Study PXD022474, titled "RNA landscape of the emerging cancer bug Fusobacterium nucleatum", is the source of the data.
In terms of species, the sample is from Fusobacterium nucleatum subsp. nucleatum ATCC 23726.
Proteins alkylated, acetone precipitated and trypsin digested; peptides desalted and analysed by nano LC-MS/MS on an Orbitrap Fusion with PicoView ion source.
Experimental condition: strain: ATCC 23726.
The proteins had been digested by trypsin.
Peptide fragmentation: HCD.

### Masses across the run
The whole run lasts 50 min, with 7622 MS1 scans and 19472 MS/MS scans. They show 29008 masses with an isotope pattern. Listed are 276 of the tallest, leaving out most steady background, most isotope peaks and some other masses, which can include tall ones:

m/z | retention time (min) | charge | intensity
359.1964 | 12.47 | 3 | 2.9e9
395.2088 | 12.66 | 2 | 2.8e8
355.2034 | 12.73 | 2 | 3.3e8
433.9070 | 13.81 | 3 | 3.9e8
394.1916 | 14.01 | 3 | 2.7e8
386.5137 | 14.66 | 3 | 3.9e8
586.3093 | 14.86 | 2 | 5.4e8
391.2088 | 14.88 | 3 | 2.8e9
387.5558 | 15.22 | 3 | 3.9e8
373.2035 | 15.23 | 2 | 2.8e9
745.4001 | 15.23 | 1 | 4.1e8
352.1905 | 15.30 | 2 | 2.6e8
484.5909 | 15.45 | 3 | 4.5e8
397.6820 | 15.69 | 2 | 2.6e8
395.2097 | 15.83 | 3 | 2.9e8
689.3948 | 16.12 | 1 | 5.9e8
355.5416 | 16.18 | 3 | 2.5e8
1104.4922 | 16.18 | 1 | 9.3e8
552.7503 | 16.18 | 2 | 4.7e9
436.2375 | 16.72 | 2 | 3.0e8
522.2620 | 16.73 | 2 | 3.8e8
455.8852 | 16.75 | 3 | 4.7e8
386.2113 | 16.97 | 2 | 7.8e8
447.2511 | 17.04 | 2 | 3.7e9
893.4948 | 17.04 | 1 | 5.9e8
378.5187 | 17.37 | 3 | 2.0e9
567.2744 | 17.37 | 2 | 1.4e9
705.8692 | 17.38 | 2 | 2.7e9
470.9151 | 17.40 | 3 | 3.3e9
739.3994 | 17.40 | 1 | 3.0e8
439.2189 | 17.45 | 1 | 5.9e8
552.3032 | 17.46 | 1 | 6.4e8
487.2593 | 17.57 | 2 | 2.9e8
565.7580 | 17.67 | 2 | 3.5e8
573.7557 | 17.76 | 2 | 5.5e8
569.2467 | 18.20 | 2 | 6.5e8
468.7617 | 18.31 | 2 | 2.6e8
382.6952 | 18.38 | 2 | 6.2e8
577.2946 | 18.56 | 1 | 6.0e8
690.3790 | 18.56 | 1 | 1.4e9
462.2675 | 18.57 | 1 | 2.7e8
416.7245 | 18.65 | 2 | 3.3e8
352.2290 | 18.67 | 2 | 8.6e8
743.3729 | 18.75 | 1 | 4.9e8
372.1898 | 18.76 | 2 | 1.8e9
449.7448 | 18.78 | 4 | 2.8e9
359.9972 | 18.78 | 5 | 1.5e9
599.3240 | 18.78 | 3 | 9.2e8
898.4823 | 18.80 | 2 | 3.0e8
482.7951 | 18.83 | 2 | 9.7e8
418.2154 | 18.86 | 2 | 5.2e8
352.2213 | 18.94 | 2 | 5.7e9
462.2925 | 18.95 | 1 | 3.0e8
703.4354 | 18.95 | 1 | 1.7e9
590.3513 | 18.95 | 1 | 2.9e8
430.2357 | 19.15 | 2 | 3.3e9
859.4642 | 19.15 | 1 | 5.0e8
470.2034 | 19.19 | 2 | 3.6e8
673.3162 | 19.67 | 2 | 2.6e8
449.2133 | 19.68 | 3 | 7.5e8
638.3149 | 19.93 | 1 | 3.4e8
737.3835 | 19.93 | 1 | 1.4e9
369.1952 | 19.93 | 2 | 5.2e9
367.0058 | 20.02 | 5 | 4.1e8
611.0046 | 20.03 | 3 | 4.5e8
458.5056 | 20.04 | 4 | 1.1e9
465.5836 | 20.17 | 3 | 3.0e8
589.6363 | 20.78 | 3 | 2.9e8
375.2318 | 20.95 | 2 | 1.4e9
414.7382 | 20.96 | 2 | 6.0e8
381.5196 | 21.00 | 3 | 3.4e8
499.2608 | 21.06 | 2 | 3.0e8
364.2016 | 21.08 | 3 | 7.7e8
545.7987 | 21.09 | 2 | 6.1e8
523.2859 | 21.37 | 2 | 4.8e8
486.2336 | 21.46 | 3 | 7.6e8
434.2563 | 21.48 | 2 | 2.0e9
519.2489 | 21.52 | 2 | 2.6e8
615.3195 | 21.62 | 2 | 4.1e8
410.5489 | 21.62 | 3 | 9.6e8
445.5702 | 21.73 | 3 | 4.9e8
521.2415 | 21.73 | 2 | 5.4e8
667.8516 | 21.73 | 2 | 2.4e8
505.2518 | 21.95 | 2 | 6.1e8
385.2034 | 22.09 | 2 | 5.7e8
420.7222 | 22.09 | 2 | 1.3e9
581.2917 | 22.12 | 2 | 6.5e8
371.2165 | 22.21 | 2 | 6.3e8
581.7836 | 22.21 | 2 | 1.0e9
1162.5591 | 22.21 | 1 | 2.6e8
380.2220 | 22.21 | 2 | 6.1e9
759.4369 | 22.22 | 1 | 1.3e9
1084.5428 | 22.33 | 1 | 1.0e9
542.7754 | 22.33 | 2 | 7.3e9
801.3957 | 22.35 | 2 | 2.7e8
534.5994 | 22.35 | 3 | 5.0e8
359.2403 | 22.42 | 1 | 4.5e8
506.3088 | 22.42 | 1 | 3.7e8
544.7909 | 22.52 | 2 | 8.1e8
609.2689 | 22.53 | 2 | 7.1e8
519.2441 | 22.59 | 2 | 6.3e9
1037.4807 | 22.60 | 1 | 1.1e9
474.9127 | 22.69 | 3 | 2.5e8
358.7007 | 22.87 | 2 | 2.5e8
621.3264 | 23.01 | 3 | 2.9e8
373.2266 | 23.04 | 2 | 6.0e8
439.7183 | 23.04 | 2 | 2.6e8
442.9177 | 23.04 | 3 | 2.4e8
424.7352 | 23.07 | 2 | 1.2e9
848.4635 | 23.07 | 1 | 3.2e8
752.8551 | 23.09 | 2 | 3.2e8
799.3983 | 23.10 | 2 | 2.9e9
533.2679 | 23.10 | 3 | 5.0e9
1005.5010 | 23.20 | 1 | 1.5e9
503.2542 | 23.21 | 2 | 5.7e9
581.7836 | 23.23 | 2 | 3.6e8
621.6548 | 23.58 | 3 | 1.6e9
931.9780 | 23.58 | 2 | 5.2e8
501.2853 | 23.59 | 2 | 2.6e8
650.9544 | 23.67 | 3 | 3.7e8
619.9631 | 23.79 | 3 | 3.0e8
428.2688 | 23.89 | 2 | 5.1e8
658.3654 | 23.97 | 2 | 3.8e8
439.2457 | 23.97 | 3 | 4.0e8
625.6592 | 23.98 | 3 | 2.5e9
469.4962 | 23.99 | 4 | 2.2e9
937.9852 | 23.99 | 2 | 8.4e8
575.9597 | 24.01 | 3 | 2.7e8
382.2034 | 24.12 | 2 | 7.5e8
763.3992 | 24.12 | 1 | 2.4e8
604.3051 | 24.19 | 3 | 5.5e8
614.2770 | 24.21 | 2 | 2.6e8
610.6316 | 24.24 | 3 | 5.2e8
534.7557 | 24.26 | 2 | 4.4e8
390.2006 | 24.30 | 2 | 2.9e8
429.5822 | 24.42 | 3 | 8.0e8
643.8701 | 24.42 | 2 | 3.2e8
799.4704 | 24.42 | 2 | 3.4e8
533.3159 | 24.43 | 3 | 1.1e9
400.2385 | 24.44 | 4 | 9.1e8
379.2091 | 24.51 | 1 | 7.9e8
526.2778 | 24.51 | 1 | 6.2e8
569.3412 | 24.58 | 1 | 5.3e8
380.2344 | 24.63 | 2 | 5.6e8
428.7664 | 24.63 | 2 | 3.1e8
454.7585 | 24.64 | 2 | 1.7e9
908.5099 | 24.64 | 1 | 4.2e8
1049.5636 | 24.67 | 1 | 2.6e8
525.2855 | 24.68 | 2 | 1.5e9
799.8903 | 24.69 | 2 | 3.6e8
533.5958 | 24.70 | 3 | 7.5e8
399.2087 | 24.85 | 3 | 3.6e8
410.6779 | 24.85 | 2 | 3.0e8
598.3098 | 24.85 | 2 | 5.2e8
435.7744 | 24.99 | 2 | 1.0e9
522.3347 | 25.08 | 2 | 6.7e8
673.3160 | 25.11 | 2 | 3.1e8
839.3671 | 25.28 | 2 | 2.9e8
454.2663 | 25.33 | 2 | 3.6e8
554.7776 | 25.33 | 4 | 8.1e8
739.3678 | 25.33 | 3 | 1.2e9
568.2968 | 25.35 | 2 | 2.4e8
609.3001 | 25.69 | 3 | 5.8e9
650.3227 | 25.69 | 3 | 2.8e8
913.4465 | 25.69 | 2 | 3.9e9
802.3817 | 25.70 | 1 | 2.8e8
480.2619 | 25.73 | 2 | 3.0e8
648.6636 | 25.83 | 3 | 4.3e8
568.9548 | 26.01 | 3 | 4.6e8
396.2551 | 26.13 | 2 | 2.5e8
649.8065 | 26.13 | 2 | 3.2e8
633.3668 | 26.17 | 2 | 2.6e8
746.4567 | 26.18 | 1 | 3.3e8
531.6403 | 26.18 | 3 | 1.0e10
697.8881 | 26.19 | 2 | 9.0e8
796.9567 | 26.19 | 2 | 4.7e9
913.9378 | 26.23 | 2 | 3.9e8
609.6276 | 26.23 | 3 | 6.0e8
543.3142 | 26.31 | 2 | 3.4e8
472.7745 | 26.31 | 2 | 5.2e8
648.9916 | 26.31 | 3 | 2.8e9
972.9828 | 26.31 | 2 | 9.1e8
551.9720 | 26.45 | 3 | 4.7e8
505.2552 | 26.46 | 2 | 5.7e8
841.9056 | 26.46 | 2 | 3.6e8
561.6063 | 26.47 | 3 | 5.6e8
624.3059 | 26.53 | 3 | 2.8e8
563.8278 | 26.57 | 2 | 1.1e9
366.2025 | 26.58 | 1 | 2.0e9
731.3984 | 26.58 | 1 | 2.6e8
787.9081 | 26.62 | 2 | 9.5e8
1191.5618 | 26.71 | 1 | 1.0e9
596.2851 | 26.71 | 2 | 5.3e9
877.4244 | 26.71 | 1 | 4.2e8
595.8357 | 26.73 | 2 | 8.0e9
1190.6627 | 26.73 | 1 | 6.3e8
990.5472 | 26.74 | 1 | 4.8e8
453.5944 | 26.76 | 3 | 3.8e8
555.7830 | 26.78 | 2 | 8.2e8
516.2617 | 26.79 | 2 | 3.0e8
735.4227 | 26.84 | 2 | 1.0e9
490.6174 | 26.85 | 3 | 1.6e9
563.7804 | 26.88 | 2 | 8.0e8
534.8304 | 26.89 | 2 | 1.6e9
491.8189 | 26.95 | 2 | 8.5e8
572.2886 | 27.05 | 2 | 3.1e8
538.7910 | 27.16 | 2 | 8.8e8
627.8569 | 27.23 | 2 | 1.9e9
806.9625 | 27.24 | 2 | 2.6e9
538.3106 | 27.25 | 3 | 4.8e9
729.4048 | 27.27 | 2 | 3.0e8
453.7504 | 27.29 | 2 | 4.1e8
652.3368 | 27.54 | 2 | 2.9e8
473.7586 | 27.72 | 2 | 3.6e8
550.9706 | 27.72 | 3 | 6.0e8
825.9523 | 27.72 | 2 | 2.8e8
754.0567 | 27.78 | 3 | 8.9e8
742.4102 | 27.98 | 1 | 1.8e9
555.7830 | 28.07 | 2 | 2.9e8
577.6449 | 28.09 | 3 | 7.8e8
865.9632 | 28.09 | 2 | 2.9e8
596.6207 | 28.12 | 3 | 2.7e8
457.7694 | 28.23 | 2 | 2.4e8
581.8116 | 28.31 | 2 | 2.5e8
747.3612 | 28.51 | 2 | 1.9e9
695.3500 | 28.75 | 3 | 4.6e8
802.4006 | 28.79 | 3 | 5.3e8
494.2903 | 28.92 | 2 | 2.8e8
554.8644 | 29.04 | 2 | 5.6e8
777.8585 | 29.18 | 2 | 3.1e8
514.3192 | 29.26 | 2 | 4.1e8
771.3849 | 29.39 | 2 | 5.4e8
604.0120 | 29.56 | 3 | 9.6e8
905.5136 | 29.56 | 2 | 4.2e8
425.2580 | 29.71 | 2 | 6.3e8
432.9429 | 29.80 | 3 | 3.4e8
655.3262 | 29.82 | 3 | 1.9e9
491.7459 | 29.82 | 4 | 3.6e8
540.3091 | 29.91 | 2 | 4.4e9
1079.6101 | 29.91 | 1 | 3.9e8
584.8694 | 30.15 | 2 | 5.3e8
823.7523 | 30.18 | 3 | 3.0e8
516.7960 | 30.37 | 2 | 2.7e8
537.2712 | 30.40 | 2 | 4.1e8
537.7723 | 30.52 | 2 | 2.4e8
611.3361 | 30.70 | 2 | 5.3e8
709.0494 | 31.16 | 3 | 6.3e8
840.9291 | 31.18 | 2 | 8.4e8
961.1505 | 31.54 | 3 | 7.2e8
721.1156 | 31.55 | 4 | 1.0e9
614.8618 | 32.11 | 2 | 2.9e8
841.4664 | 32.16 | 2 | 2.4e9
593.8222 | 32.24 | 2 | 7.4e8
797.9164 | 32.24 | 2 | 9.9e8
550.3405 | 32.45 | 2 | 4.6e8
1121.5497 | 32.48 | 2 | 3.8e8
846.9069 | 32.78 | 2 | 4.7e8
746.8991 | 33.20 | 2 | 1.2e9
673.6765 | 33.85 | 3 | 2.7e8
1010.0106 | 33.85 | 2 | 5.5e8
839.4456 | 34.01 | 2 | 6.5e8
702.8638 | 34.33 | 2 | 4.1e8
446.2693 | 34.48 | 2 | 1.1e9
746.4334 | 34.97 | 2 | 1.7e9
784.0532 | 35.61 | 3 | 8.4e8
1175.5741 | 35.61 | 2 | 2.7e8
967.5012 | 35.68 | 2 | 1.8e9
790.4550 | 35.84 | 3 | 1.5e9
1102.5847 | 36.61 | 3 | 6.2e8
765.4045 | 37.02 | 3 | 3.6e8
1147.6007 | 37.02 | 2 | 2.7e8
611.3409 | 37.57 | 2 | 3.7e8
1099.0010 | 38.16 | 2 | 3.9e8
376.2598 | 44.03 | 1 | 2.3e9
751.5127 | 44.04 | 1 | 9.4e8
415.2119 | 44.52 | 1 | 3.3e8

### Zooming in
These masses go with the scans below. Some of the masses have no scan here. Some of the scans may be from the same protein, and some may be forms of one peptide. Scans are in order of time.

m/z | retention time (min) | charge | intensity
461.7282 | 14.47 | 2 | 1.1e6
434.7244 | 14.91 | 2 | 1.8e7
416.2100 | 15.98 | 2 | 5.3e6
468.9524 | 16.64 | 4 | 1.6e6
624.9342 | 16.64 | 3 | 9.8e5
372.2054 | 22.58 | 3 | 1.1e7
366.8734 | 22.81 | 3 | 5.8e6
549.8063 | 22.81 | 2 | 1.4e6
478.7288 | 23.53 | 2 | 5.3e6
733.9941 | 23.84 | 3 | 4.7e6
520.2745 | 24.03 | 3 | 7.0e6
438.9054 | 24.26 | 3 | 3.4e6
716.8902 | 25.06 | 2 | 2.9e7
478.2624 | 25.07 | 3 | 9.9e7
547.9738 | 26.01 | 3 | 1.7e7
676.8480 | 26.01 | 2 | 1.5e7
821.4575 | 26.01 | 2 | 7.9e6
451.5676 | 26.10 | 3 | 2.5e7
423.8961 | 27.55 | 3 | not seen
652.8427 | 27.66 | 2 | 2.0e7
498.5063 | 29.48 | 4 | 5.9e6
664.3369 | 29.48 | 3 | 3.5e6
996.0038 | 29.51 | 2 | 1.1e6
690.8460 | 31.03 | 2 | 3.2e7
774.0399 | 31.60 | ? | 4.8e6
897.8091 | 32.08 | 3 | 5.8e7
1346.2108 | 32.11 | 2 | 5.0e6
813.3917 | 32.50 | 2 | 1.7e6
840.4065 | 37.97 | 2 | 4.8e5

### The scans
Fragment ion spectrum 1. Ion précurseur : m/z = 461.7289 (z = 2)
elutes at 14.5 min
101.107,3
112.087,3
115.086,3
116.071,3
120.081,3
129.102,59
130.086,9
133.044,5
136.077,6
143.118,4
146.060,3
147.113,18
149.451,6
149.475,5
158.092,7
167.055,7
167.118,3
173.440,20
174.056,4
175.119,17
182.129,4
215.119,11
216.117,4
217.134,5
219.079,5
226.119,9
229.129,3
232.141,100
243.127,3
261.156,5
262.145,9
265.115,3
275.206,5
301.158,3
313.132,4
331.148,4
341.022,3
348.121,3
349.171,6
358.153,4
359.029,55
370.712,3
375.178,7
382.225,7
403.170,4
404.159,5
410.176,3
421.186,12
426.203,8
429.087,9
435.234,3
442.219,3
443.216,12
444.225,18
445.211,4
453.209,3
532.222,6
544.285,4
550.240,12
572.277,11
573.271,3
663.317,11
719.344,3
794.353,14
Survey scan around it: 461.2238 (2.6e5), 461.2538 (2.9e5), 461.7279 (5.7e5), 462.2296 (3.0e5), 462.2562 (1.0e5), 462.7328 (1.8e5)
Possible sequences:
1. KMIEC[Carbamidomethyl]NK	fairly high, 90%
Source protein: Peptide chain release factor 1 (prfA, Q8R5W0)
Ion assignments: [(101.107, "a1"), (129.102, "y1-H2O"), (130.086, "y1-NH3"), (133.044, "imm C(cam)"), (147.113, "y1"), (243.127, "b4-NH3^2"), (261.156, "y2"), (404.159, "y3-NH3"), (421.186, "y3"), (453.209, "precursor-NH3^2"), (532.222, "y4-H2O"), (663.317, "y5"), (794.353, "y6")]

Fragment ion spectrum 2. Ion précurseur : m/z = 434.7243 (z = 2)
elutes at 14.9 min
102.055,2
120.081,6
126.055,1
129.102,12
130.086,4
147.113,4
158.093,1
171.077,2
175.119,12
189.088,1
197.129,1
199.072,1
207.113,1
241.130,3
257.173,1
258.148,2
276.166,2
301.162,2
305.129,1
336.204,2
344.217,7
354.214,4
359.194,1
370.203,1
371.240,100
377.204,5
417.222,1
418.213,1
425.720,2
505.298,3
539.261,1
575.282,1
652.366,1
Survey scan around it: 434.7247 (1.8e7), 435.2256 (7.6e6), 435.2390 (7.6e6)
Possible sequences:
1. ESFKTEK	high, 99%
Source protein: Peptide chain release factor 1 (prfA, Q8R5W0)
Ion assignments: [(102.055, "a1"), (120.081, "imm F"), (129.102, "y1-H2O"), (130.086, "y1-NH3"), (147.113, "y1"), (189.088, "a2"), (199.072, "b2-H2O"), (258.148, "y2-H2O"), (359.194, "y3-H2O"), (370.203, "y6^2"), (377.204, "y3"), (425.720, "precursor-H2O^2"), (505.298, "y4"), (575.282, "b5-H2O"), (652.366, "y5")]

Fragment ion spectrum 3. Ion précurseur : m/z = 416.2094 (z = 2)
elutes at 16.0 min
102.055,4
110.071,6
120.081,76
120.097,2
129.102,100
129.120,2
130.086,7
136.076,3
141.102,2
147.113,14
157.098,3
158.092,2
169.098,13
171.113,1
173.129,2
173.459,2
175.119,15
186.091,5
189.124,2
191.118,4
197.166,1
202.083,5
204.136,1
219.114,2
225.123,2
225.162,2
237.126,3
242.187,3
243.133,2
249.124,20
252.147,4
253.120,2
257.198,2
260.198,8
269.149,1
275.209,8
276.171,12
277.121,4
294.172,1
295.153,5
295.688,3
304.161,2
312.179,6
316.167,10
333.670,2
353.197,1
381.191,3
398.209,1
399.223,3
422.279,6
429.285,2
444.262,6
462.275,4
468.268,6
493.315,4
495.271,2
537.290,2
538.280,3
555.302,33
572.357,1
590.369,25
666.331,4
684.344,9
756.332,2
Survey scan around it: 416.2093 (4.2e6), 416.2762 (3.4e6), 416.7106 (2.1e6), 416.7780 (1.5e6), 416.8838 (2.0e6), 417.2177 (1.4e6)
Possible sequences:
1. FESGVHR	high, 99%
Source protein: Peptide chain release factor 1 (prfA, Q8R5W0)
Ion assignments: [(102.055, "imm E"), (110.071, "imm H"), (120.081, "imm F"), (158.092, "y1-NH3"), (175.119, "y1"), (249.124, "a2"), (269.149, "y5-H2O^2"), (277.121, "b2"), (295.153, "y2-NH3"), (312.179, "y2"), (333.670, "y6-H2O^2"), (381.191, "int. SGVH"), (468.268, "y4"), (537.290, "y5-H2O"), (538.280, "y5-NH3"), (555.302, "y5"), (666.331, "y6-H2O"), (684.344, "y6")]

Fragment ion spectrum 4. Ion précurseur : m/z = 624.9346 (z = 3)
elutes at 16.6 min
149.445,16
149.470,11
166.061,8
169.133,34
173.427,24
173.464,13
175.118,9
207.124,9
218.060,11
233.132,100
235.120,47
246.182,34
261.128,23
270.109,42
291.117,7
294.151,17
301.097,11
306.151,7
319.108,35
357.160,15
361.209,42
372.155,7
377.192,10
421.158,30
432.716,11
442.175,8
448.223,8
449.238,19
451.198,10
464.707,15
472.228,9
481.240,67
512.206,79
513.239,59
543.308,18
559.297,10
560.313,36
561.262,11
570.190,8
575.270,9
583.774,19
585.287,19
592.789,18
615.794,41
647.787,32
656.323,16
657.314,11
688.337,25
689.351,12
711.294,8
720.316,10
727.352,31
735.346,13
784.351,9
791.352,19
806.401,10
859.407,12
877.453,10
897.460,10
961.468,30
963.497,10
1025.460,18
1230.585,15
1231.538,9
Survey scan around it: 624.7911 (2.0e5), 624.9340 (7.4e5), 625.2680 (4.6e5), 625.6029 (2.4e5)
Possible sequences:
1. M[Oxidation]LC[Carbamidomethyl]GTPGDPHAAHAM[Dioxidation]MK	very low, 15%
2. M[Oxidation]LC[Carbamidomethyl]GTPGDPHAAHAMM[Dioxidation]K	very low, 15%
Source protein: Cys/Met metabolism PLP-dependent enzyme (HMPREF0397_2021, D5RFN6), if the peptide is right
Ion assignments, taking the likeliest candidate: [(233.132, "a2"), (261.128, "b2"), (270.109, "int. PGD"), (301.097, "int. C[Carbamidomethyl]GT-H2O"), (319.108, "int. C[Carbamidomethyl]GT"), (357.160, "b3-CH4SO"), (377.192, "int. PHAA"), (421.158, "b3"), (464.707, "y8^2"), (513.239, "y9^2"), (585.287, "int. PHAAHA"), (647.787, "y12^2"), (720.316, "y6"), (791.352, "y7"), (1025.460, "y9")]

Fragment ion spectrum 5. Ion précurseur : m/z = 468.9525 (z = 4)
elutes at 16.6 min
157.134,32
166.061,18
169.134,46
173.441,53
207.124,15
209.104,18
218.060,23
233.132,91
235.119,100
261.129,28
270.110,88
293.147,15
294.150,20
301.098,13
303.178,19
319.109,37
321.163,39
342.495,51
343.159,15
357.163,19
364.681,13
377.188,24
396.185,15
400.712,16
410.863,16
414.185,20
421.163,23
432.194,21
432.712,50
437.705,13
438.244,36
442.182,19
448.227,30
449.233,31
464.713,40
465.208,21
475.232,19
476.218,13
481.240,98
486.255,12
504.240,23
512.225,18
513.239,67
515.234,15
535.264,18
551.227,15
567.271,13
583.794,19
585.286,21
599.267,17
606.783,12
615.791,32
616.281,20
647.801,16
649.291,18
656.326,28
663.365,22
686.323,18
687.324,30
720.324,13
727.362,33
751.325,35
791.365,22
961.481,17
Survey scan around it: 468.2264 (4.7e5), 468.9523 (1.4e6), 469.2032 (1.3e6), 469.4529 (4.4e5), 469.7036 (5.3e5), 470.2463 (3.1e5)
Possible sequences:
1. M[Oxidation]LC[Carbamidomethyl]GTPGDPHAAHAMM[Dioxidation]K	low, 45%
2. M[Oxidation]LC[Carbamidomethyl]GTPGDPHAAHAM[Dioxidation]MK	low, 40%
Source protein: Cys/Met metabolism PLP-dependent enzyme (HMPREF0397_2021, D5RFN6)
Ion assignments, taking the likeliest candidate: [(233.132, "a2"), (261.129, "b2"), (270.110, "int. PGD"), (301.098, "int. C[Carbamidomethyl]GT-H2O"), (319.109, "int. C[Carbamidomethyl]GT"), (342.495, "y9^3"), (357.163, "b3-CH4SO"), (396.185, "y7^2"), (414.185, "b4-CH4SO"), (421.163, "b3"), (432.194, "y12^3"), (464.713, "y8^2"), (512.225, "y4"), (513.239, "y9^2"), (515.234, "b5-CH4SO"), (599.267, "y11^2"), (647.801, "y12^2"), (649.291, "y5"), (720.324, "y6"), (791.365, "y7")]

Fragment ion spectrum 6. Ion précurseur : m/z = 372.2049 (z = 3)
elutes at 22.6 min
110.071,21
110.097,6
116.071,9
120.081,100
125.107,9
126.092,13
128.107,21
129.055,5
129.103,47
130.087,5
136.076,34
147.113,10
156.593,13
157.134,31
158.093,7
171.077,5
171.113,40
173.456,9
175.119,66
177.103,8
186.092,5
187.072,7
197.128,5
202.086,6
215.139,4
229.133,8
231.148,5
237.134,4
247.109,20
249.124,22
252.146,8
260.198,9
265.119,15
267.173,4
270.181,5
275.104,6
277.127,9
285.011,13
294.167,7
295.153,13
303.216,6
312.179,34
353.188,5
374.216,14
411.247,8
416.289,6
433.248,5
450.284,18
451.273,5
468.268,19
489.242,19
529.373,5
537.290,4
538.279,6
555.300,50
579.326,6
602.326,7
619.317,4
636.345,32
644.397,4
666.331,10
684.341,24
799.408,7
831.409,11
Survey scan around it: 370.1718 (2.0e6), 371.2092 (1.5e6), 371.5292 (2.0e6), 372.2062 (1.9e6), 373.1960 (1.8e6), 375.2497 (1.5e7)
Relative to scan 3, this peptide measures about 283.19 Da heavier. Shared peaks include that scan's y1, y2, y4, y5 and y6.
Possible sequences:
1. [Acetyl]-LKFESGVHR	fairly high, 90%
Source protein: Peptide chain release factor 1 (prfA, Q8R5W0)
Ion assignments: [(110.071, "imm H"), (120.081, "imm F"), (128.107, "a1"), (156.593, "y2^2"), (158.093, "y1-NH3"), (175.119, "y1"), (237.134, "int. VH"), (267.173, "b2-NH3"), (294.167, "y2-H2O"), (295.153, "y2-NH3"), (312.179, "y2"), (411.247, "y3"), (468.268, "y4"), (537.290, "y5-H2O"), (538.279, "y5-NH3"), (555.300, "y5"), (666.331, "y6-H2O"), (684.341, "y6"), (831.409, "y7")]

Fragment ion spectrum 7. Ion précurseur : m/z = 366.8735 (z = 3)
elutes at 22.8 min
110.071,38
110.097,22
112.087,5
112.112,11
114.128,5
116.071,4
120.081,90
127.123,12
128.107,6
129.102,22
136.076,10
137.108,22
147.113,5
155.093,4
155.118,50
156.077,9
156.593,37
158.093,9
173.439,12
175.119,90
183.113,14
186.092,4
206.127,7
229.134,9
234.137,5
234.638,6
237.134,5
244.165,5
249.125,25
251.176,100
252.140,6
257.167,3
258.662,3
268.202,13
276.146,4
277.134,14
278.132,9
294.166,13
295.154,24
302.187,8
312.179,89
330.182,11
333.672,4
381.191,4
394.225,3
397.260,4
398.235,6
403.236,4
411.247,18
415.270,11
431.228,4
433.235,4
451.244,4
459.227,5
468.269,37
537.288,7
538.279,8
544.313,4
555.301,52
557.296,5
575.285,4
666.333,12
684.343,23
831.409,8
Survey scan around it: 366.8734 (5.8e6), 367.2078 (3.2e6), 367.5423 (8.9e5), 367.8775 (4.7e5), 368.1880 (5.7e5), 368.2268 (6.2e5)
Relative to scan 6, this peptide measures about 15.99 Da lighter. The peaks in common include scan 6's y1, y2, y2^2, y3, y4, y5, y6 and y7.
Possible sequences:
1. [Delta:H(2)C(2)]-LKFESGVHR	fairly high, 90%
Source protein: Peptide chain release factor 1 (prfA, Q8R5W0)
Ion assignments: [(110.071, "imm H"), (112.087, "imm R-NH3"), (112.112, "a1"), (120.081, "imm F"), (156.593, "y2^2"), (158.093, "y1-NH3"), (175.119, "y1"), (206.127, "y3^2"), (234.638, "y4^2"), (237.134, "int. VH"), (251.176, "b2-NH3"), (268.202, "b2"), (294.166, "y2-H2O"), (295.154, "y2-NH3"), (312.179, "y2"), (333.672, "y6-H2O^2"), (381.191, "int. SGVH"), (394.225, "b7^2"), (397.260, "b3-H2O"), (411.247, "y3"), (415.270, "b3"), (451.244, "y4-NH3"), (468.269, "y4"), (537.288, "y5-H2O"), (538.279, "y5-NH3"), (544.313, "b4"), (555.301, "y5"), (666.333, "y6-H2O"), (684.343, "y6"), (831.409, "y7")]

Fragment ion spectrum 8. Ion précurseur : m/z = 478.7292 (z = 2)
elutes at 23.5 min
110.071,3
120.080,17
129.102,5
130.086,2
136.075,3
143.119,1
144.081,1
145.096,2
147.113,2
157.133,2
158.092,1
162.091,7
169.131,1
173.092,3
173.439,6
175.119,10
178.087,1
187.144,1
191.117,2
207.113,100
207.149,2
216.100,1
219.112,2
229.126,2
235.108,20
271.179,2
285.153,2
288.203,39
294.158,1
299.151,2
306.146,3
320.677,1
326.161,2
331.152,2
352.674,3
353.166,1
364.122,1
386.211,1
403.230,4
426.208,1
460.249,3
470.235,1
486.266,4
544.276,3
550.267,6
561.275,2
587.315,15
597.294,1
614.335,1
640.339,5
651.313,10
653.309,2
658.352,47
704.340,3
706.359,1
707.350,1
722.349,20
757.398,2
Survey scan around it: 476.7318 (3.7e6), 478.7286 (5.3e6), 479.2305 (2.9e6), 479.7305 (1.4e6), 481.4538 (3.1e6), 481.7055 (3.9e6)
Possible sequences:
1. SFATM[Oxidation]DLR	high, 99%
Source protein: Cys/Met metabolism PLP-dependent enzyme (HMPREF0397_2021, D5RFN6)
Ion assignments: [(120.080, "imm F"), (145.096, "int. AT-CO"), (158.092, "y1-NH3"), (173.092, "int. AT"), (175.119, "y1"), (191.117, "int. FA-CO"), (207.113, "a2"), (219.112, "int. FA"), (235.108, "b2"), (271.179, "y2-NH3"), (288.203, "y2"), (306.146, "b3"), (326.161, "y5^2"), (352.674, "y6-H2O^2"), (353.166, "y6-NH3^2"), (403.230, "y3"), (426.208, "y7-H2O^2"), (486.266, "y4-CH4SO"), (550.267, "y4"), (587.315, "y5-CH4SO"), (651.313, "y5"), (658.352, "y6-CH4SO"), (704.340, "y6-H2O"), (722.349, "y6")]

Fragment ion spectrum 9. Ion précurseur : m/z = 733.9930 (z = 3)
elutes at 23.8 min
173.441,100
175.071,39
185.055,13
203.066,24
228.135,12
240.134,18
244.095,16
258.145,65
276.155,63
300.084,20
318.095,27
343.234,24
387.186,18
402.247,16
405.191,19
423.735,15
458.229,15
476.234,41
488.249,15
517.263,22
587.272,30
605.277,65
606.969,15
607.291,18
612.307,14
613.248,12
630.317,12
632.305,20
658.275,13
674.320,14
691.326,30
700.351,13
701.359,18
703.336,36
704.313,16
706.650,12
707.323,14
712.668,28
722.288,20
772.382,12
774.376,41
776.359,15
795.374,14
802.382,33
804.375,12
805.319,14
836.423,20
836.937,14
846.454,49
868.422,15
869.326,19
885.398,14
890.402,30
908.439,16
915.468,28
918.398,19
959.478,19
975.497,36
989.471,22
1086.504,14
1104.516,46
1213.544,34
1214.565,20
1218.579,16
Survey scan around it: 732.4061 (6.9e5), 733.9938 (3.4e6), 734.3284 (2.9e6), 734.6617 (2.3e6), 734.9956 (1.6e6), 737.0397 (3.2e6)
Possible sequences:
1. DSDM[Oxidation]KEM[Oxidation]LNEELKEAEEK	high, 99%
Source protein: Peptide chain release factor 1 (prfA, Q8R5W0)
Ion assignments: [(175.071, "a2"), (185.055, "b2-H2O"), (203.066, "b2"), (228.135, "int. LN"), (244.095, "int. NE"), (258.145, "y2-H2O"), (276.155, "y2"), (300.084, "b3-H2O"), (318.095, "b3"), (387.186, "y3-H2O"), (423.735, "y7^2"), (458.229, "y4-H2O"), (476.234, "y4"), (488.249, "y8^2"), (587.272, "y5-H2O"), (605.277, "y5"), (772.382, "y13-CH4SO^2"), (795.374, "y13-H2O^2"), (804.375, "y13^2"), (836.423, "y14-CH4SO^2"), (846.454, "y7"), (868.422, "y14^2"), (975.497, "y8"), (1218.579, "y10")]

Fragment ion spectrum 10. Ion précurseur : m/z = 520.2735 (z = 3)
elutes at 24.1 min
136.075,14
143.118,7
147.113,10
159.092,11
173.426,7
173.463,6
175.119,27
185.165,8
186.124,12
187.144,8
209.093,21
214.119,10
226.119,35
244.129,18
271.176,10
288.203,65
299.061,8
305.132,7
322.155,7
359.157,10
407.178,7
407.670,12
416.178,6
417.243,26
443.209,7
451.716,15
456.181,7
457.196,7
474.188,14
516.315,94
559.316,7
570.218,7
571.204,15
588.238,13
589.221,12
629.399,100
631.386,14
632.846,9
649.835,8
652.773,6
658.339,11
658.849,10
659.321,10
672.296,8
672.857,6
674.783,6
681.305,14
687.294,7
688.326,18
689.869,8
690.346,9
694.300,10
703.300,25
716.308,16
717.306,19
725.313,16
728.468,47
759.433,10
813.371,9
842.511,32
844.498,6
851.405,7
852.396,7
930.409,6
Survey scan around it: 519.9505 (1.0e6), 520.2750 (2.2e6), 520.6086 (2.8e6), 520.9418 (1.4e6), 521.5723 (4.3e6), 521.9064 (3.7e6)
Possible sequences:
1. DKN[Deamidated]DDKNVIVEIR	fairly high, 90%
Source protein: Peptide chain release factor 1 (prfA, Q8R5W0)
Ion assignments: [(175.119, "y1"), (186.124, "int. NV-CO"), (214.119, "int. NV"), (226.119, "b2-H2O"), (244.129, "b2"), (271.176, "y2-NH3"), (288.203, "y2"), (359.157, "b3"), (416.178, "b7^2"), (417.243, "y3"), (457.196, "b8-NH3^2"), (474.188, "b4"), (516.315, "y4"), (571.204, "b5-H2O"), (629.399, "y5"), (649.835, "y11-NH3^2"), (717.306, "b6"), (728.468, "y6"), (842.511, "y7"), (930.409, "b8")]

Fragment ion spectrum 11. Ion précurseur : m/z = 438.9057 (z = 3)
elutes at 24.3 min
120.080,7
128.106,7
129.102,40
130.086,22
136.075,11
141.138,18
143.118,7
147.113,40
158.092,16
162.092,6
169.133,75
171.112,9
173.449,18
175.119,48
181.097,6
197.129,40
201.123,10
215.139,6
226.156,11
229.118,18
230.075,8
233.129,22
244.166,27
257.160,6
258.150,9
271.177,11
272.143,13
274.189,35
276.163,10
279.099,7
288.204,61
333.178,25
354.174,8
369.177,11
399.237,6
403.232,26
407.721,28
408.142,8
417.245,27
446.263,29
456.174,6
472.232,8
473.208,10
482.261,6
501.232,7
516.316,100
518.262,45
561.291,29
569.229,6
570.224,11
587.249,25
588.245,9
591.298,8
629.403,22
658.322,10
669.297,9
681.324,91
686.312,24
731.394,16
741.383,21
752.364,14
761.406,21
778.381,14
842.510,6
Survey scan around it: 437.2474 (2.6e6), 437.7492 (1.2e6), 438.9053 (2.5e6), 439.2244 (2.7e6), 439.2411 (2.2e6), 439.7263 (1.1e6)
Against scan 10, the neutral mass is about 244.10 Da lighter. The peaks in common include scan 10's y1, y2, y3, y4, y5 and y7. Moved by the same mass: that scan's b6 to 473.208 (b4 here), b8 to 686.312 (b6 here).
Possible sequences:
1. NDDKNVIVEIR	high, 99%
Source protein: Peptide chain release factor 1 (prfA, Q8R5W0)
Ion assignments: [(158.092, "y1-NH3"), (175.119, "y1"), (230.075, "b2"), (271.177, "y2-NH3"), (288.204, "y2"), (399.237, "y3-H2O"), (417.245, "y3"), (456.174, "b4-NH3"), (473.208, "b4"), (516.316, "y4"), (569.229, "b5-H2O"), (570.224, "b5-NH3"), (587.249, "b5"), (629.403, "y5"), (658.322, "a6"), (686.312, "b6"), (842.510, "y7")]
Looks chimeric with: M[Oxidation]GLDIGEK/2 at m/z 439.72, with y1 147.113, y3 333.178, y4 446.263, y5 561.291, y7 731.394

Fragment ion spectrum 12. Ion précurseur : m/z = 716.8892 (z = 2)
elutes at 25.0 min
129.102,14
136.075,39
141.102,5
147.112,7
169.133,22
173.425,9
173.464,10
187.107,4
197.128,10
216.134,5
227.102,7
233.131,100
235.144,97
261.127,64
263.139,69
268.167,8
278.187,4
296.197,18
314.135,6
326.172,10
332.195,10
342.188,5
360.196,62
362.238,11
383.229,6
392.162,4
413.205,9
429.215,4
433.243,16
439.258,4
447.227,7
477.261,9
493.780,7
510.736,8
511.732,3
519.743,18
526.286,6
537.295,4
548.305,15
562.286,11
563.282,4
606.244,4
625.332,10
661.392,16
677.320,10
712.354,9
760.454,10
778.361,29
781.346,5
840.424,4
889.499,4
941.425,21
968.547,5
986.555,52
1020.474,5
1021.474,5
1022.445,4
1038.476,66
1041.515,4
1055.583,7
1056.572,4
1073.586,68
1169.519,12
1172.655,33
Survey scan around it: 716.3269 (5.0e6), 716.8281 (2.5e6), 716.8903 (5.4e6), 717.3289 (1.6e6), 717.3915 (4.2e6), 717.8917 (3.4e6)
Possible sequences:
1. M[Oxidation]LVSPEVLADSKK	high, 99%
Source protein: Peptide chain release factor 1 (prfA, Q8R5W0)
Ion assignments: [(129.102, "y1-H2O"), (147.112, "y1"), (187.107, "int. VS"), (197.128, "b2-CH4SO"), (216.134, "int. SK"), (227.102, "int. PE"), (233.131, "a2"), (261.127, "b2"), (296.197, "b3-CH4SO"), (314.135, "int. SPE"), (326.172, "int. PEV"), (332.195, "a3"), (342.188, "b3-H2O"), (360.196, "b3"), (362.238, "y3"), (383.229, "b4-CH4SO"), (413.205, "int. VSPE"), (429.215, "b4-H2O"), (439.258, "int. PEVL"), (447.227, "b4"), (477.261, "y4"), (493.780, "y9^2"), (537.295, "y10^2"), (548.305, "y5"), (661.392, "y6"), (760.454, "y7"), (889.499, "y8"), (968.547, "y9-H2O"), (986.555, "y9"), (1055.583, "y10-H2O"), (1056.572, "y10-NH3"), (1073.586, "y10"), (1172.655, "y11")]
Looks chimeric with: YVMPYTDETGQK/2 at m/z 716.33, with b2 263.139, y4 433.243, y5 562.286, y7 778.361, y8 941.425, y9 1038.476, y10 1169.519

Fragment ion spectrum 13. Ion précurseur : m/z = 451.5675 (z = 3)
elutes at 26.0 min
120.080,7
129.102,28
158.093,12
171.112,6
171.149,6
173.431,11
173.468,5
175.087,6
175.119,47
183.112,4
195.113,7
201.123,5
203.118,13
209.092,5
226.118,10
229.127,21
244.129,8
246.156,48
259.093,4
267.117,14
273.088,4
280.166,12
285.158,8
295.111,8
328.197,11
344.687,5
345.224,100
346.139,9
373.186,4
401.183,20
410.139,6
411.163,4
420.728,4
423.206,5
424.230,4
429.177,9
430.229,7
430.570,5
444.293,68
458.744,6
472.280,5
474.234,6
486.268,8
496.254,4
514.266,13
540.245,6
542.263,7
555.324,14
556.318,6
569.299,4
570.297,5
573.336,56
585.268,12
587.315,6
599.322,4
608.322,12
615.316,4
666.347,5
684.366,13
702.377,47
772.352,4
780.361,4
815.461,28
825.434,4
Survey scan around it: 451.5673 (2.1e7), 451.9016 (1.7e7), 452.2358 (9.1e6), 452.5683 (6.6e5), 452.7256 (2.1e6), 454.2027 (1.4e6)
Possible sequences:
1. M[Oxidation]FDKLEEVVAR	high, 99%
Source protein: Peptide chain release factor 1 (prfA, Q8R5W0)
Ion assignments: [(120.080, "imm F"), (158.093, "y1-NH3"), (171.112, "int. VA"), (175.119, "y1"), (229.127, "y2-NH3"), (244.129, "int. DK"), (246.156, "y2"), (259.093, "int. EE"), (267.117, "a2"), (295.111, "b2"), (328.197, "y3-NH3"), (345.224, "y3"), (346.139, "b3-CH4SO"), (410.139, "b3"), (444.293, "y4"), (472.280, "y8^2"), (474.234, "b4-CH4SO"), (555.324, "y5-H2O"), (573.336, "y5"), (587.315, "b5-CH4SO"), (684.366, "y6-H2O"), (702.377, "y6"), (780.361, "b6"), (815.461, "y7")]

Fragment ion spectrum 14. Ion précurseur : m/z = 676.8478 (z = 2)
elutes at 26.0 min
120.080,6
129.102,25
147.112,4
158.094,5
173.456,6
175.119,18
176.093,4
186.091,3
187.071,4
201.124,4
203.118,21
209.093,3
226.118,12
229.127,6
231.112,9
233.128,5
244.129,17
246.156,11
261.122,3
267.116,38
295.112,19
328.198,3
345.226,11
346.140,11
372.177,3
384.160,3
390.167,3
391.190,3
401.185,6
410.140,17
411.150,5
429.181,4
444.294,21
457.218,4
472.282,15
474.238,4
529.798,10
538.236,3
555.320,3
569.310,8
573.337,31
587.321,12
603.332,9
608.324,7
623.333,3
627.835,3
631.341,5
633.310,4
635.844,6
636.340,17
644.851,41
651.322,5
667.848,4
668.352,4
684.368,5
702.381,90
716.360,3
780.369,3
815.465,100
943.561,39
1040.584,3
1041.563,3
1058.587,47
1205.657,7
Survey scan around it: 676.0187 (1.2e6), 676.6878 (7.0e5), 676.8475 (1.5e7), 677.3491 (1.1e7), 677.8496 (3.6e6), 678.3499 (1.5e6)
The same neutral mass as scan 13, in a different charge state and at about the same time. Shared peaks include scan 13's y1, y2, y3, y4, y5, y6, y7 and y8^2.
Possible sequences:
1. M[Oxidation]FDKLEEVVAR	high, 99%
Source protein: Peptide chain release factor 1 (prfA, Q8R5W0)
Ion assignments: [(120.080, "imm F"), (158.094, "y1-NH3"), (175.119, "y1"), (229.127, "y2-NH3"), (231.112, "b2-CH4SO"), (244.129, "int. DK"), (246.156, "y2"), (267.116, "a2"), (295.112, "b2"), (328.198, "y3-NH3"), (345.226, "y3"), (346.140, "b3-CH4SO"), (372.177, "int. LEE"), (410.140, "b3"), (444.294, "y4"), (472.282, "y8^2"), (474.238, "b4-CH4SO"), (529.798, "y9^2"), (538.236, "b4"), (573.337, "y5"), (587.321, "b5-CH4SO"), (603.332, "y10^2"), (633.310, "b5-H2O"), (644.851, "precursor-CH4SO^2"), (651.322, "b5"), (667.848, "precursor-H2O^2"), (668.352, "precursor-H2O^2 13C"), (684.368, "y6-H2O"), (702.381, "y6"), (716.360, "b6-CH4SO"), (780.369, "b6"), (815.465, "y7"), (943.561, "y8"), (1040.584, "y9-H2O"), (1041.563, "y9-NH3"), (1058.587, "y9"), (1205.657, "y10")]

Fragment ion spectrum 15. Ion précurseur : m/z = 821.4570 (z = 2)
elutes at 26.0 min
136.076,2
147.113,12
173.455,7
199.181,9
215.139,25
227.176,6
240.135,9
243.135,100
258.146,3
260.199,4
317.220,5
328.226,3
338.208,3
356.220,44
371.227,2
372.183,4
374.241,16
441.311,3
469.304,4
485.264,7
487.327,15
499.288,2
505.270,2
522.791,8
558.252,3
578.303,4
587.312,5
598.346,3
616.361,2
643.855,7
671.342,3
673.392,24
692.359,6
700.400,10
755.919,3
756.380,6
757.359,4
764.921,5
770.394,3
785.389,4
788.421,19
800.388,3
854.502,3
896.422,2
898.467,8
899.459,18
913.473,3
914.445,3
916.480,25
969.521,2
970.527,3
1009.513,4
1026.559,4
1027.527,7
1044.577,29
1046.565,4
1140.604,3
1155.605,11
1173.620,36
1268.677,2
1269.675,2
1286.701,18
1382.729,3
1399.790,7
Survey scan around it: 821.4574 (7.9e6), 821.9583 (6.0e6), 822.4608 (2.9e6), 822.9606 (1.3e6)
Possible sequences:
1. IEIIEKQDGELGGIK	high, 99%
Source protein: a variant or close relative of Peptide chain release factor 1 (prfA, Q8R5W0)
Ion assignments: [(147.113, "y1"), (199.181, "int. II-CO"), (215.139, "a2"), (227.176, "int. II"), (240.135, "int. EK-H2O"), (243.135, "b2"), (258.146, "int. EK"), (260.199, "y2"), (317.220, "y3"), (328.226, "a3"), (338.208, "b3-H2O"), (356.220, "b3"), (374.241, "y4"), (441.311, "a4"), (469.304, "b4"), (485.264, "b8^2"), (487.327, "y5"), (499.288, "int. IEKQ"), (505.270, "b9-NH3^2"), (522.791, "y10^2"), (578.303, "b10^2"), (587.312, "y11^2"), (598.346, "b5"), (616.361, "y6"), (643.855, "y12^2"), (673.392, "y7"), (700.400, "y13^2"), (755.919, "y14-H2O^2"), (764.921, "y14^2"), (788.421, "y8"), (854.502, "b7"), (898.467, "y9-H2O"), (899.459, "y9-NH3"), (916.480, "y9"), (969.521, "b8"), (970.527, "b8 13C"), (1009.513, "b9-NH3"), (1026.559, "b9"), (1044.577, "y10"), (1155.605, "b10"), (1173.620, "y11"), (1268.677, "b11"), (1269.675, "y12-NH3"), (1286.701, "y12"), (1382.729, "b13"), (1399.790, "y13")]

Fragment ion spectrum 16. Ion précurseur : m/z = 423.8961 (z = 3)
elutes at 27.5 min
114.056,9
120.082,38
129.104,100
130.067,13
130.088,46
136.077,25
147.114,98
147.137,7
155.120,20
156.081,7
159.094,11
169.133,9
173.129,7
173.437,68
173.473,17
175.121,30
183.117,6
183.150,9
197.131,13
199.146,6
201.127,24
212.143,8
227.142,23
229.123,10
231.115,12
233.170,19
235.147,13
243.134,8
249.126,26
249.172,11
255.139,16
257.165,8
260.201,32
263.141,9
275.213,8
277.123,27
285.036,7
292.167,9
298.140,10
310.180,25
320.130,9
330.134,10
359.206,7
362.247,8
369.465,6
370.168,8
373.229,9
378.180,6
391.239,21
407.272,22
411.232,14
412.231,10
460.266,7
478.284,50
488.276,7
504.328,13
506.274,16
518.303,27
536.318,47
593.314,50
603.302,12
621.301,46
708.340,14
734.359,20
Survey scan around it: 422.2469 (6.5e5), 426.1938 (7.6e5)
Possible sequences:
1. KYVDDIEFIK	high, 99%
Source protein: Peptide chain release factor 1 (prfA, Q8R5W0)
Ion assignments: [(120.082, "imm F"), (129.104, "y1-H2O"), (130.088, "y1-NH3"), (136.077, "imm Y"), (147.114, "y1"), (260.201, "y2"), (292.167, "b2"), (330.134, "int. VDD"), (373.229, "b3-H2O"), (391.239, "b3"), (407.272, "y3"), (506.274, "b4"), (518.303, "y4-H2O"), (536.318, "y4"), (621.301, "b5")]

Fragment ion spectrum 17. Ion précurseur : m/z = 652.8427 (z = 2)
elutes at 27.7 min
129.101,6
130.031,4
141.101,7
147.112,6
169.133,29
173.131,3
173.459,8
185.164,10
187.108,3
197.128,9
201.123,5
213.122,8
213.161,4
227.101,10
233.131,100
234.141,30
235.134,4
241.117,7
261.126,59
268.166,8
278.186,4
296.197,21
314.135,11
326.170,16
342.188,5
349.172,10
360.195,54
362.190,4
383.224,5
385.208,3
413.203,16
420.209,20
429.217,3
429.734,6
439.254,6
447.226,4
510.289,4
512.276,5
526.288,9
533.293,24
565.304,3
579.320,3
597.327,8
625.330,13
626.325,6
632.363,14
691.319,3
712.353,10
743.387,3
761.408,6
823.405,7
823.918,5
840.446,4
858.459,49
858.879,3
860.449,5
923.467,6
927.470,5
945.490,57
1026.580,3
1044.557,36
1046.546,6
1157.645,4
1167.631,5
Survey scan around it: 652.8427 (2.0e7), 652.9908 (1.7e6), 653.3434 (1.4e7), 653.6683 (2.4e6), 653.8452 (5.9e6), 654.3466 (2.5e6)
Against scan 12, this peptide measures about 128.09 Da lighter. Shared peaks include scan 12's b2, b3, b4 and y1. Shifted by that mass: scan 12's y4 to 349.172 (y3 here), y5 to 420.209 (y4 here), y6 to 533.293 (y5 here), y7 to 632.363 (y6 here), y8 to 761.408 (y7 here).
Possible sequences:
1. M[Oxidation]LVSPEVLADSK	high, 99%
Source protein: Peptide chain release factor 1 (prfA, Q8R5W0)
Ion assignments: [(129.101, "y1-H2O"), (147.112, "y1"), (185.164, "int. LV-CO"), (187.108, "int. VS"), (197.128, "b2-CH4SO"), (213.161, "int. LV"), (227.101, "int. PE"), (233.131, "a2"), (261.126, "b2"), (296.197, "b3-CH4SO"), (314.135, "int. SPE"), (326.170, "int. PEV"), (342.188, "b3-H2O"), (349.172, "y3"), (360.195, "b3"), (413.203, "int. VSPE"), (420.209, "y4"), (429.217, "b4-H2O"), (429.734, "y8^2"), (439.254, "int. PEVL"), (447.226, "b4"), (510.289, "int. PEVLA"), (533.293, "y5"), (579.320, "y11^2"), (632.363, "y6"), (743.387, "y7-H2O"), (761.408, "y7"), (840.446, "y8-H2O"), (858.459, "y8"), (927.470, "y9-H2O"), (945.490, "y9"), (1044.557, "y10"), (1157.645, "y11")]

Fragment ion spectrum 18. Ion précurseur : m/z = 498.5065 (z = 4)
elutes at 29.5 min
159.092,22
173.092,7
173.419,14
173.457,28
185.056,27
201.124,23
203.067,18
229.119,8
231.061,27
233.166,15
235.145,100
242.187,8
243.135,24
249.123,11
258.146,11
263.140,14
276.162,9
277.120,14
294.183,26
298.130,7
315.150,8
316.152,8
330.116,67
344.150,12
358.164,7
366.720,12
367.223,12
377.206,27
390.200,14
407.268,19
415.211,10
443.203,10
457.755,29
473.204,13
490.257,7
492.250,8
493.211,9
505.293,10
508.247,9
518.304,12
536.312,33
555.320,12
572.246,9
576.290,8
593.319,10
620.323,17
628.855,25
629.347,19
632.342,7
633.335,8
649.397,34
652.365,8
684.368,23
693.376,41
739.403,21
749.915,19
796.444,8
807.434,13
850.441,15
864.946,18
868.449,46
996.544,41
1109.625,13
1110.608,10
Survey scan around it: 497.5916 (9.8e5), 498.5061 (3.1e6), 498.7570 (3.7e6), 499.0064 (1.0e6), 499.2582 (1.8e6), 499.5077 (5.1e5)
Against scan 2, this peptide measures about 1122.56 Da heavier. Shared peaks include scan 2's y3, y4 and y5.
Possible sequences:
1. YVDDIEFIKESFKTEK	high, 99%
Source protein: Peptide chain release factor 1 (prfA, Q8R5W0)
Ion assignments: [(201.124, "int. DI-CO"), (203.067, "int. DD-CO"), (229.119, "int. DI"), (231.061, "int. DD"), (235.145, "a2"), (242.187, "int. IK"), (243.135, "int. IE"), (249.123, "int. EF-CO"), (258.146, "y2-H2O"), (263.140, "b2"), (276.162, "y2"), (277.120, "int. EF"), (344.150, "int. DDI"), (358.164, "int. DIE"), (377.206, "y3"), (490.257, "y8-NH3^2"), (492.250, "int. KESF"), (505.293, "y4"), (518.304, "int. EFIK"), (555.320, "y9^2"), (628.855, "y10^2"), (652.365, "y5"), (684.368, "y11-H2O^2"), (693.376, "y11^2"), (739.403, "y6"), (749.915, "y12^2"), (807.434, "y13^2"), (850.441, "y7-H2O"), (864.946, "y14^2"), (868.449, "y7"), (996.544, "y8"), (1109.625, "y9")]

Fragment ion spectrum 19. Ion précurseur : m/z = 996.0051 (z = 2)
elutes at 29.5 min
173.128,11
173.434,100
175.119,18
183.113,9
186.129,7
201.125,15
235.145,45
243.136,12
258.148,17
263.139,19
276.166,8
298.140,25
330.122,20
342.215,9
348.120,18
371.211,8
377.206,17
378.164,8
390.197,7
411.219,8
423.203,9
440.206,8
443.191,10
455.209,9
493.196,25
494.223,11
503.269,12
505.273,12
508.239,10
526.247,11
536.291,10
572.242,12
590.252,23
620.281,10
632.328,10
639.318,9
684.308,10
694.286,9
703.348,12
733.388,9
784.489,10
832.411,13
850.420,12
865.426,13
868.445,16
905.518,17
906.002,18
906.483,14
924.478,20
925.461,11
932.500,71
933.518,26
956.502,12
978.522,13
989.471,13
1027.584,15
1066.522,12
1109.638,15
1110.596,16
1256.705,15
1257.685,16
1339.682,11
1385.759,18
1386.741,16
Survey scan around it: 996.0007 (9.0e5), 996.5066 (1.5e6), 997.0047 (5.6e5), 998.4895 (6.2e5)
Same neutral mass as scan 18, at another charge and at about the same time. The peaks in common include that scan's b2, y3, y7 and y9.
Possible sequences:
1. YVDDIEFIKESFKTEK	fairly high, 90%
Source protein: Peptide chain release factor 1 (prfA, Q8R5W0)
Ion assignments: [(235.145, "a2"), (258.148, "y2-H2O"), (263.139, "b2"), (377.206, "y3"), (378.164, "b3"), (493.196, "b4"), (850.420, "y7-H2O"), (868.445, "y7"), (978.522, "y8-H2O"), (1109.638, "y9"), (1256.705, "y10"), (1385.759, "y11")]

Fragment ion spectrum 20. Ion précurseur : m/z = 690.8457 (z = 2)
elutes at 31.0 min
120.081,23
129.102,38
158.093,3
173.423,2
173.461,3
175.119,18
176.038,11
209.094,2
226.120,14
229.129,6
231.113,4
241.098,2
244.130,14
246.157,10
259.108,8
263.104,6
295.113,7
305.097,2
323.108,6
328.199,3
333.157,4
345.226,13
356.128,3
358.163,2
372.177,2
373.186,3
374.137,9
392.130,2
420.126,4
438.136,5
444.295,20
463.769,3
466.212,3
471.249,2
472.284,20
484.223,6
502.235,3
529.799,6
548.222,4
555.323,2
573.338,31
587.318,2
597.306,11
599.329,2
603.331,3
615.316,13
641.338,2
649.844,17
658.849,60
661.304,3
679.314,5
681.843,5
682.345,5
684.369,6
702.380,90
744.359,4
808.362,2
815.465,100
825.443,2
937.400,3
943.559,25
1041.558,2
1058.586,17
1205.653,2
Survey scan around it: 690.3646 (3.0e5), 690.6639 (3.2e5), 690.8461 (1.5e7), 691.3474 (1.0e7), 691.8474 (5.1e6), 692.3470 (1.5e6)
Compared with scan 14, the neutral mass is about 28.00 Da heavier. The peaks in common include that scan's y6, y7, y8, y8^2, y9, y9^2, y10 and y10^2. Moved by the same mass: that scan's b2 to 323.108, b3 to 438.136, b5 to 679.314, b6 to 808.362.
Possible sequences:
1. [Formyl]-M[Oxidation]FDKLEEVVAR	fairly high, 90%
Source protein: Peptide chain release factor 1 (prfA, Q8R5W0)
Ion assignments: [(120.081, "imm F"), (158.093, "y1-NH3"), (175.119, "y1"), (176.038, "b1"), (229.129, "y2-NH3"), (244.130, "int. DK"), (246.157, "y2"), (259.108, "b2-CH4SO"), (263.104, "int. FD"), (295.113, "a2"), (305.097, "b2-H2O"), (323.108, "b2"), (328.199, "y3-NH3"), (345.226, "y3"), (358.163, "int. EEV"), (372.177, "int. LEE"), (374.137, "b3-CH4SO"), (420.126, "b3-H2O"), (438.136, "b3"), (444.295, "y4"), (463.769, "y8-NH3^2"), (471.249, "int. LEEV"), (472.284, "y8^2"), (502.235, "b4-CH4SO"), (529.799, "y9^2"), (548.222, "b4-H2O"), (555.323, "y5-H2O"), (573.338, "y5"), (603.331, "y10^2"), (615.316, "b5-CH4SO"), (658.849, "precursor-CH4SO^2"), (661.304, "b5-H2O"), (679.314, "b5"), (681.843, "precursor-H2O^2"), (682.345, "precursor-H2O^2 13C"), (684.369, "y6-H2O"), (702.380, "y6"), (744.359, "b6-CH4SO"), (808.362, "b6"), (815.465, "y7"), (937.400, "b7"), (943.559, "y8"), (1041.558, "y9-NH3"), (1058.586, "y9"), (1205.653, "y10")]

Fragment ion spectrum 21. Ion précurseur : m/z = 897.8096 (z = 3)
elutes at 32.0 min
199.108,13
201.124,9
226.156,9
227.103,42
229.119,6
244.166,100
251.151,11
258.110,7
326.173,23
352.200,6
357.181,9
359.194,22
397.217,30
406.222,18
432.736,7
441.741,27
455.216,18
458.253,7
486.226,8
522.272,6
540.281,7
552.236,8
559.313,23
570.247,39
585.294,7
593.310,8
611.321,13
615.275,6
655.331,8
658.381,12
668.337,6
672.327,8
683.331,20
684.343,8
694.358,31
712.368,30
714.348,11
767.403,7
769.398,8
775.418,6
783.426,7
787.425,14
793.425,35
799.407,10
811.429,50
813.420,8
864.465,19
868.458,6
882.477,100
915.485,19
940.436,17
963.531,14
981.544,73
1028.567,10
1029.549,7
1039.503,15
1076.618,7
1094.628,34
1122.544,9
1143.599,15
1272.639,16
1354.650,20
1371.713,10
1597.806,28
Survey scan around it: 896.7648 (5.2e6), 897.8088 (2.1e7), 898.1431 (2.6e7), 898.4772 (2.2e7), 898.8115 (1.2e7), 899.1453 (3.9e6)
Possible sequences:
1. IHTSTATVAVLPEVEDIQEVTVDPK	high, 98%
Source protein: Peptide chain release factor 1 (prfA, Q8R5W0)
Ion assignments: [(199.108, "int. PE-CO"), (201.124, "int. TV"), (226.156, "y2-H2O"), (227.103, "int. PE"), (229.119, "int. EV"), (244.166, "y2"), (251.151, "b2"), (258.110, "int. QE"), (326.173, "int. PEV"), (352.200, "b3"), (357.181, "int. DIQ"), (359.194, "y3"), (397.217, "b8-H2O^2"), (406.222, "b8^2"), (432.736, "b9-H2O^2"), (441.741, "b9^2"), (455.216, "int. PEVE"), (486.226, "int. EDIQ"), (522.272, "b5-H2O"), (540.281, "b5"), (559.313, "y5"), (570.247, "int. PEVED"), (593.310, "b6-H2O"), (611.321, "b6"), (658.381, "y6"), (683.331, "int. PEVEDI"), (694.358, "b7-H2O"), (712.368, "b7"), (787.425, "y7"), (793.425, "b8-H2O"), (799.407, "y14^2"), (811.429, "b8"), (864.465, "b9-H2O"), (882.477, "b9"), (915.485, "y8"), (963.531, "b10-H2O"), (981.544, "b10"), (1028.567, "y9"), (1076.618, "b11-H2O"), (1094.628, "b11"), (1143.599, "y10"), (1272.639, "y11"), (1371.713, "y12"), (1597.806, "y14")]

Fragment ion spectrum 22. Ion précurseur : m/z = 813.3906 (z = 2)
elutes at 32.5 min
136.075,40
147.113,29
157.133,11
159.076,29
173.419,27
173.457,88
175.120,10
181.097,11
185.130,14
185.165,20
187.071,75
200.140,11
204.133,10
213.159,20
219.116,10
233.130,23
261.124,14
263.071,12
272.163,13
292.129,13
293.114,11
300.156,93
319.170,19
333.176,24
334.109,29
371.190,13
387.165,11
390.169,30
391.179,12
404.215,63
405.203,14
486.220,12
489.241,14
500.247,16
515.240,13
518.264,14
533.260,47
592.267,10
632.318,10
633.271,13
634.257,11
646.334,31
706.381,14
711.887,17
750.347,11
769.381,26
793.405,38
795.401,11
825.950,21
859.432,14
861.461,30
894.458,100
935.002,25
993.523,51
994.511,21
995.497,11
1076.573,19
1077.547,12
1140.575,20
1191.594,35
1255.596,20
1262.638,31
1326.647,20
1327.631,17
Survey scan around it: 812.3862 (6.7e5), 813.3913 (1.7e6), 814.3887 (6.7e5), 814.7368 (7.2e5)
Possible sequences:
1. DALADM[Oxidation]VTFLEAGEK	high, 99%
Source protein: Cys/Met metabolism PLP-dependent enzyme (HMPREF0397_2021, D5RFN6)
Ion assignments: [(147.113, "y1"), (157.133, "int. AL-CO"), (159.076, "a2"), (185.130, "int. AL"), (187.071, "b2"), (263.071, "int. DM[Oxidation]"), (272.163, "a3"), (300.156, "b3"), (333.176, "y3"), (334.109, "int. ADM[Oxidation]"), (371.190, "b4"), (404.215, "y4"), (486.220, "b5"), (515.240, "y5-H2O"), (533.260, "y5"), (646.334, "y6"), (793.405, "y7"), (894.458, "y8"), (993.523, "y9"), (1140.575, "y10"), (1191.594, "y11-CH4SO"), (1255.596, "y11"), (1326.647, "y12")]

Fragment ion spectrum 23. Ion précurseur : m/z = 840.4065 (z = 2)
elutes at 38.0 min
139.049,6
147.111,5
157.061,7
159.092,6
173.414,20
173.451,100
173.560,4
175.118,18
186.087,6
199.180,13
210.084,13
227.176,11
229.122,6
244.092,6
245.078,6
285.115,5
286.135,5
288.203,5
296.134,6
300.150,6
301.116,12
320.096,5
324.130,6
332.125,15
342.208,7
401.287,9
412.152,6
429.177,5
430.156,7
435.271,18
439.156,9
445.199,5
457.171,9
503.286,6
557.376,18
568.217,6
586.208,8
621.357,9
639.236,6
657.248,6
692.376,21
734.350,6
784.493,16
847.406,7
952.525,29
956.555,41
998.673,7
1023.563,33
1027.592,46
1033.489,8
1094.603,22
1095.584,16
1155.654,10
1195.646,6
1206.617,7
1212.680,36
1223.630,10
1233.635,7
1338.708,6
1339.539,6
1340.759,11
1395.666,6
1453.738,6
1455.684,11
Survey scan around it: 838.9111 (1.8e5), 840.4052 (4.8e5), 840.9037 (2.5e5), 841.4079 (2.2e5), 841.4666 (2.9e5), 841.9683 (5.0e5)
Possible sequences:
1. [Formyl]-AGAGGDEAALFAADLFR	low, 60%
Source protein: a variant or close relative of Peptide chain release factor 1 (prfA, Q8R5W0), if the peptide is right
Ion assignments: [(139.049, "b2-H2O"), (157.061, "b2"), (175.118, "y1"), (186.087, "int. GAG"), (210.084, "b3-H2O"), (285.115, "b4"), (301.116, "int. AGGD"), (324.130, "b5-H2O"), (435.271, "y3"), (439.156, "b6-H2O"), (457.171, "b6"), (503.286, "y9-H2O^2"), (586.208, "b7"), (639.236, "b8-H2O"), (657.248, "b8"), (692.376, "y6"), (952.525, "y8"), (1023.563, "y9"), (1094.603, "y10"), (1206.617, "y11-NH3"), (1223.630, "y11"), (1395.666, "y13")]

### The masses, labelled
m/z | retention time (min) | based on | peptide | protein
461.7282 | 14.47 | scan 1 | KMIEC[Carbamidomethyl]NK | prfA
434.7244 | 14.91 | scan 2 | ESFKTEK | prfA
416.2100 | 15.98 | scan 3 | FESGVHR | prfA
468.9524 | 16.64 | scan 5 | M[Oxidation]LC[Carbamidomethyl]GTPGDPHAAHAMM[Dioxidation]K (site uncertain) | Cys/Met metabolism PLP-dependent enzyme (D5RFN6)
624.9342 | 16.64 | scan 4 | M[Oxidation]LC[Carbamidomethyl]GTPGDPHAAHAM[Dioxidation]MK (only a guess) | Cys/Met metabolism PLP-dependent enzyme (D5RFN6), if the peptide is right
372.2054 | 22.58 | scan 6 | [Acetyl]-LKFESGVHR | prfA
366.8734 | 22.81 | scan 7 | [Delta:H(2)C(2)]-LKFESGVHR | prfA
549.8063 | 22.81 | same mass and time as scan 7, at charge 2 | [Delta:H(2)C(2)]-LKFESGVHR | prfA
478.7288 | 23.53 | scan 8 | SFATM[Oxidation]DLR | Cys/Met metabolism PLP-dependent enzyme (D5RFN6)
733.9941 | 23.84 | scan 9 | DSDM[Oxidation]KEM[Oxidation]LNEELKEAEEK | prfA
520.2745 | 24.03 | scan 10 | DKN[Deamidated]DDKNVIVEIR | prfA
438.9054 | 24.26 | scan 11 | NDDKNVIVEIR | prfA
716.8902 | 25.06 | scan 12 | M[Oxidation]LVSPEVLADSKK | prfA
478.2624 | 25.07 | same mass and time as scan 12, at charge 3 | M[Oxidation]LVSPEVLADSKK | prfA
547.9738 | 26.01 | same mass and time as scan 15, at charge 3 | IEIIEKQDGELGGIK | a variant or close relative of prfA
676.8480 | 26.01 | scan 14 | M[Oxidation]FDKLEEVVAR | prfA
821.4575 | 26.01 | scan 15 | IEIIEKQDGELGGIK | a variant or close relative of prfA
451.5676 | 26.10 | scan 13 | M[Oxidation]FDKLEEVVAR | prfA
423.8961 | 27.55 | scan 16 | KYVDDIEFIK | prfA
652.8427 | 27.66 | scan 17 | M[Oxidation]LVSPEVLADSK | prfA
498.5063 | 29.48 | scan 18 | YVDDIEFIKESFKTEK | prfA
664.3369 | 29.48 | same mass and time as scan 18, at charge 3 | YVDDIEFIKESFKTEK | prfA
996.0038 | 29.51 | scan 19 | YVDDIEFIKESFKTEK | prfA
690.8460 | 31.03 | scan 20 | [Formyl]-M[Oxidation]FDKLEEVVAR | prfA
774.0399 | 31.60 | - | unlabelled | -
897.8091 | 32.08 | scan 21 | IHTSTATVAVLPEVEDIQEVTVDPK | prfA
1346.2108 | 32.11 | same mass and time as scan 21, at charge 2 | IHTSTATVAVLPEVEDIQEVTVDPK | prfA
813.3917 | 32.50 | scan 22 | DALADM[Oxidation]VTFLEAGEK | Cys/Met metabolism PLP-dependent enzyme (D5RFN6)
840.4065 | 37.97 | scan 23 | [Formyl]-AGAGGDEAALFAADLFR (uncertain) | a variant or close relative of prfA, if the peptide is right

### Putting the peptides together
- Scans 1, 2, 3, 6, 7, 9, 10, 11, 12, 13, 14, 15, 16, 17, 18, 19, 20 and 21: 14 peptides of Peptide chain release factor 1 (prfA, Q8R5W0) or of its close relatives. Scan 23 may belong here too.
- Scans 5, 8 and 22: 3 peptides of Cys/Met metabolism PLP-dependent enzyme (HMPREF0397_2021, D5RFN6). These scans cover residues 64-78 and 235-259 of its 396 residues. Scan 4 may belong here too.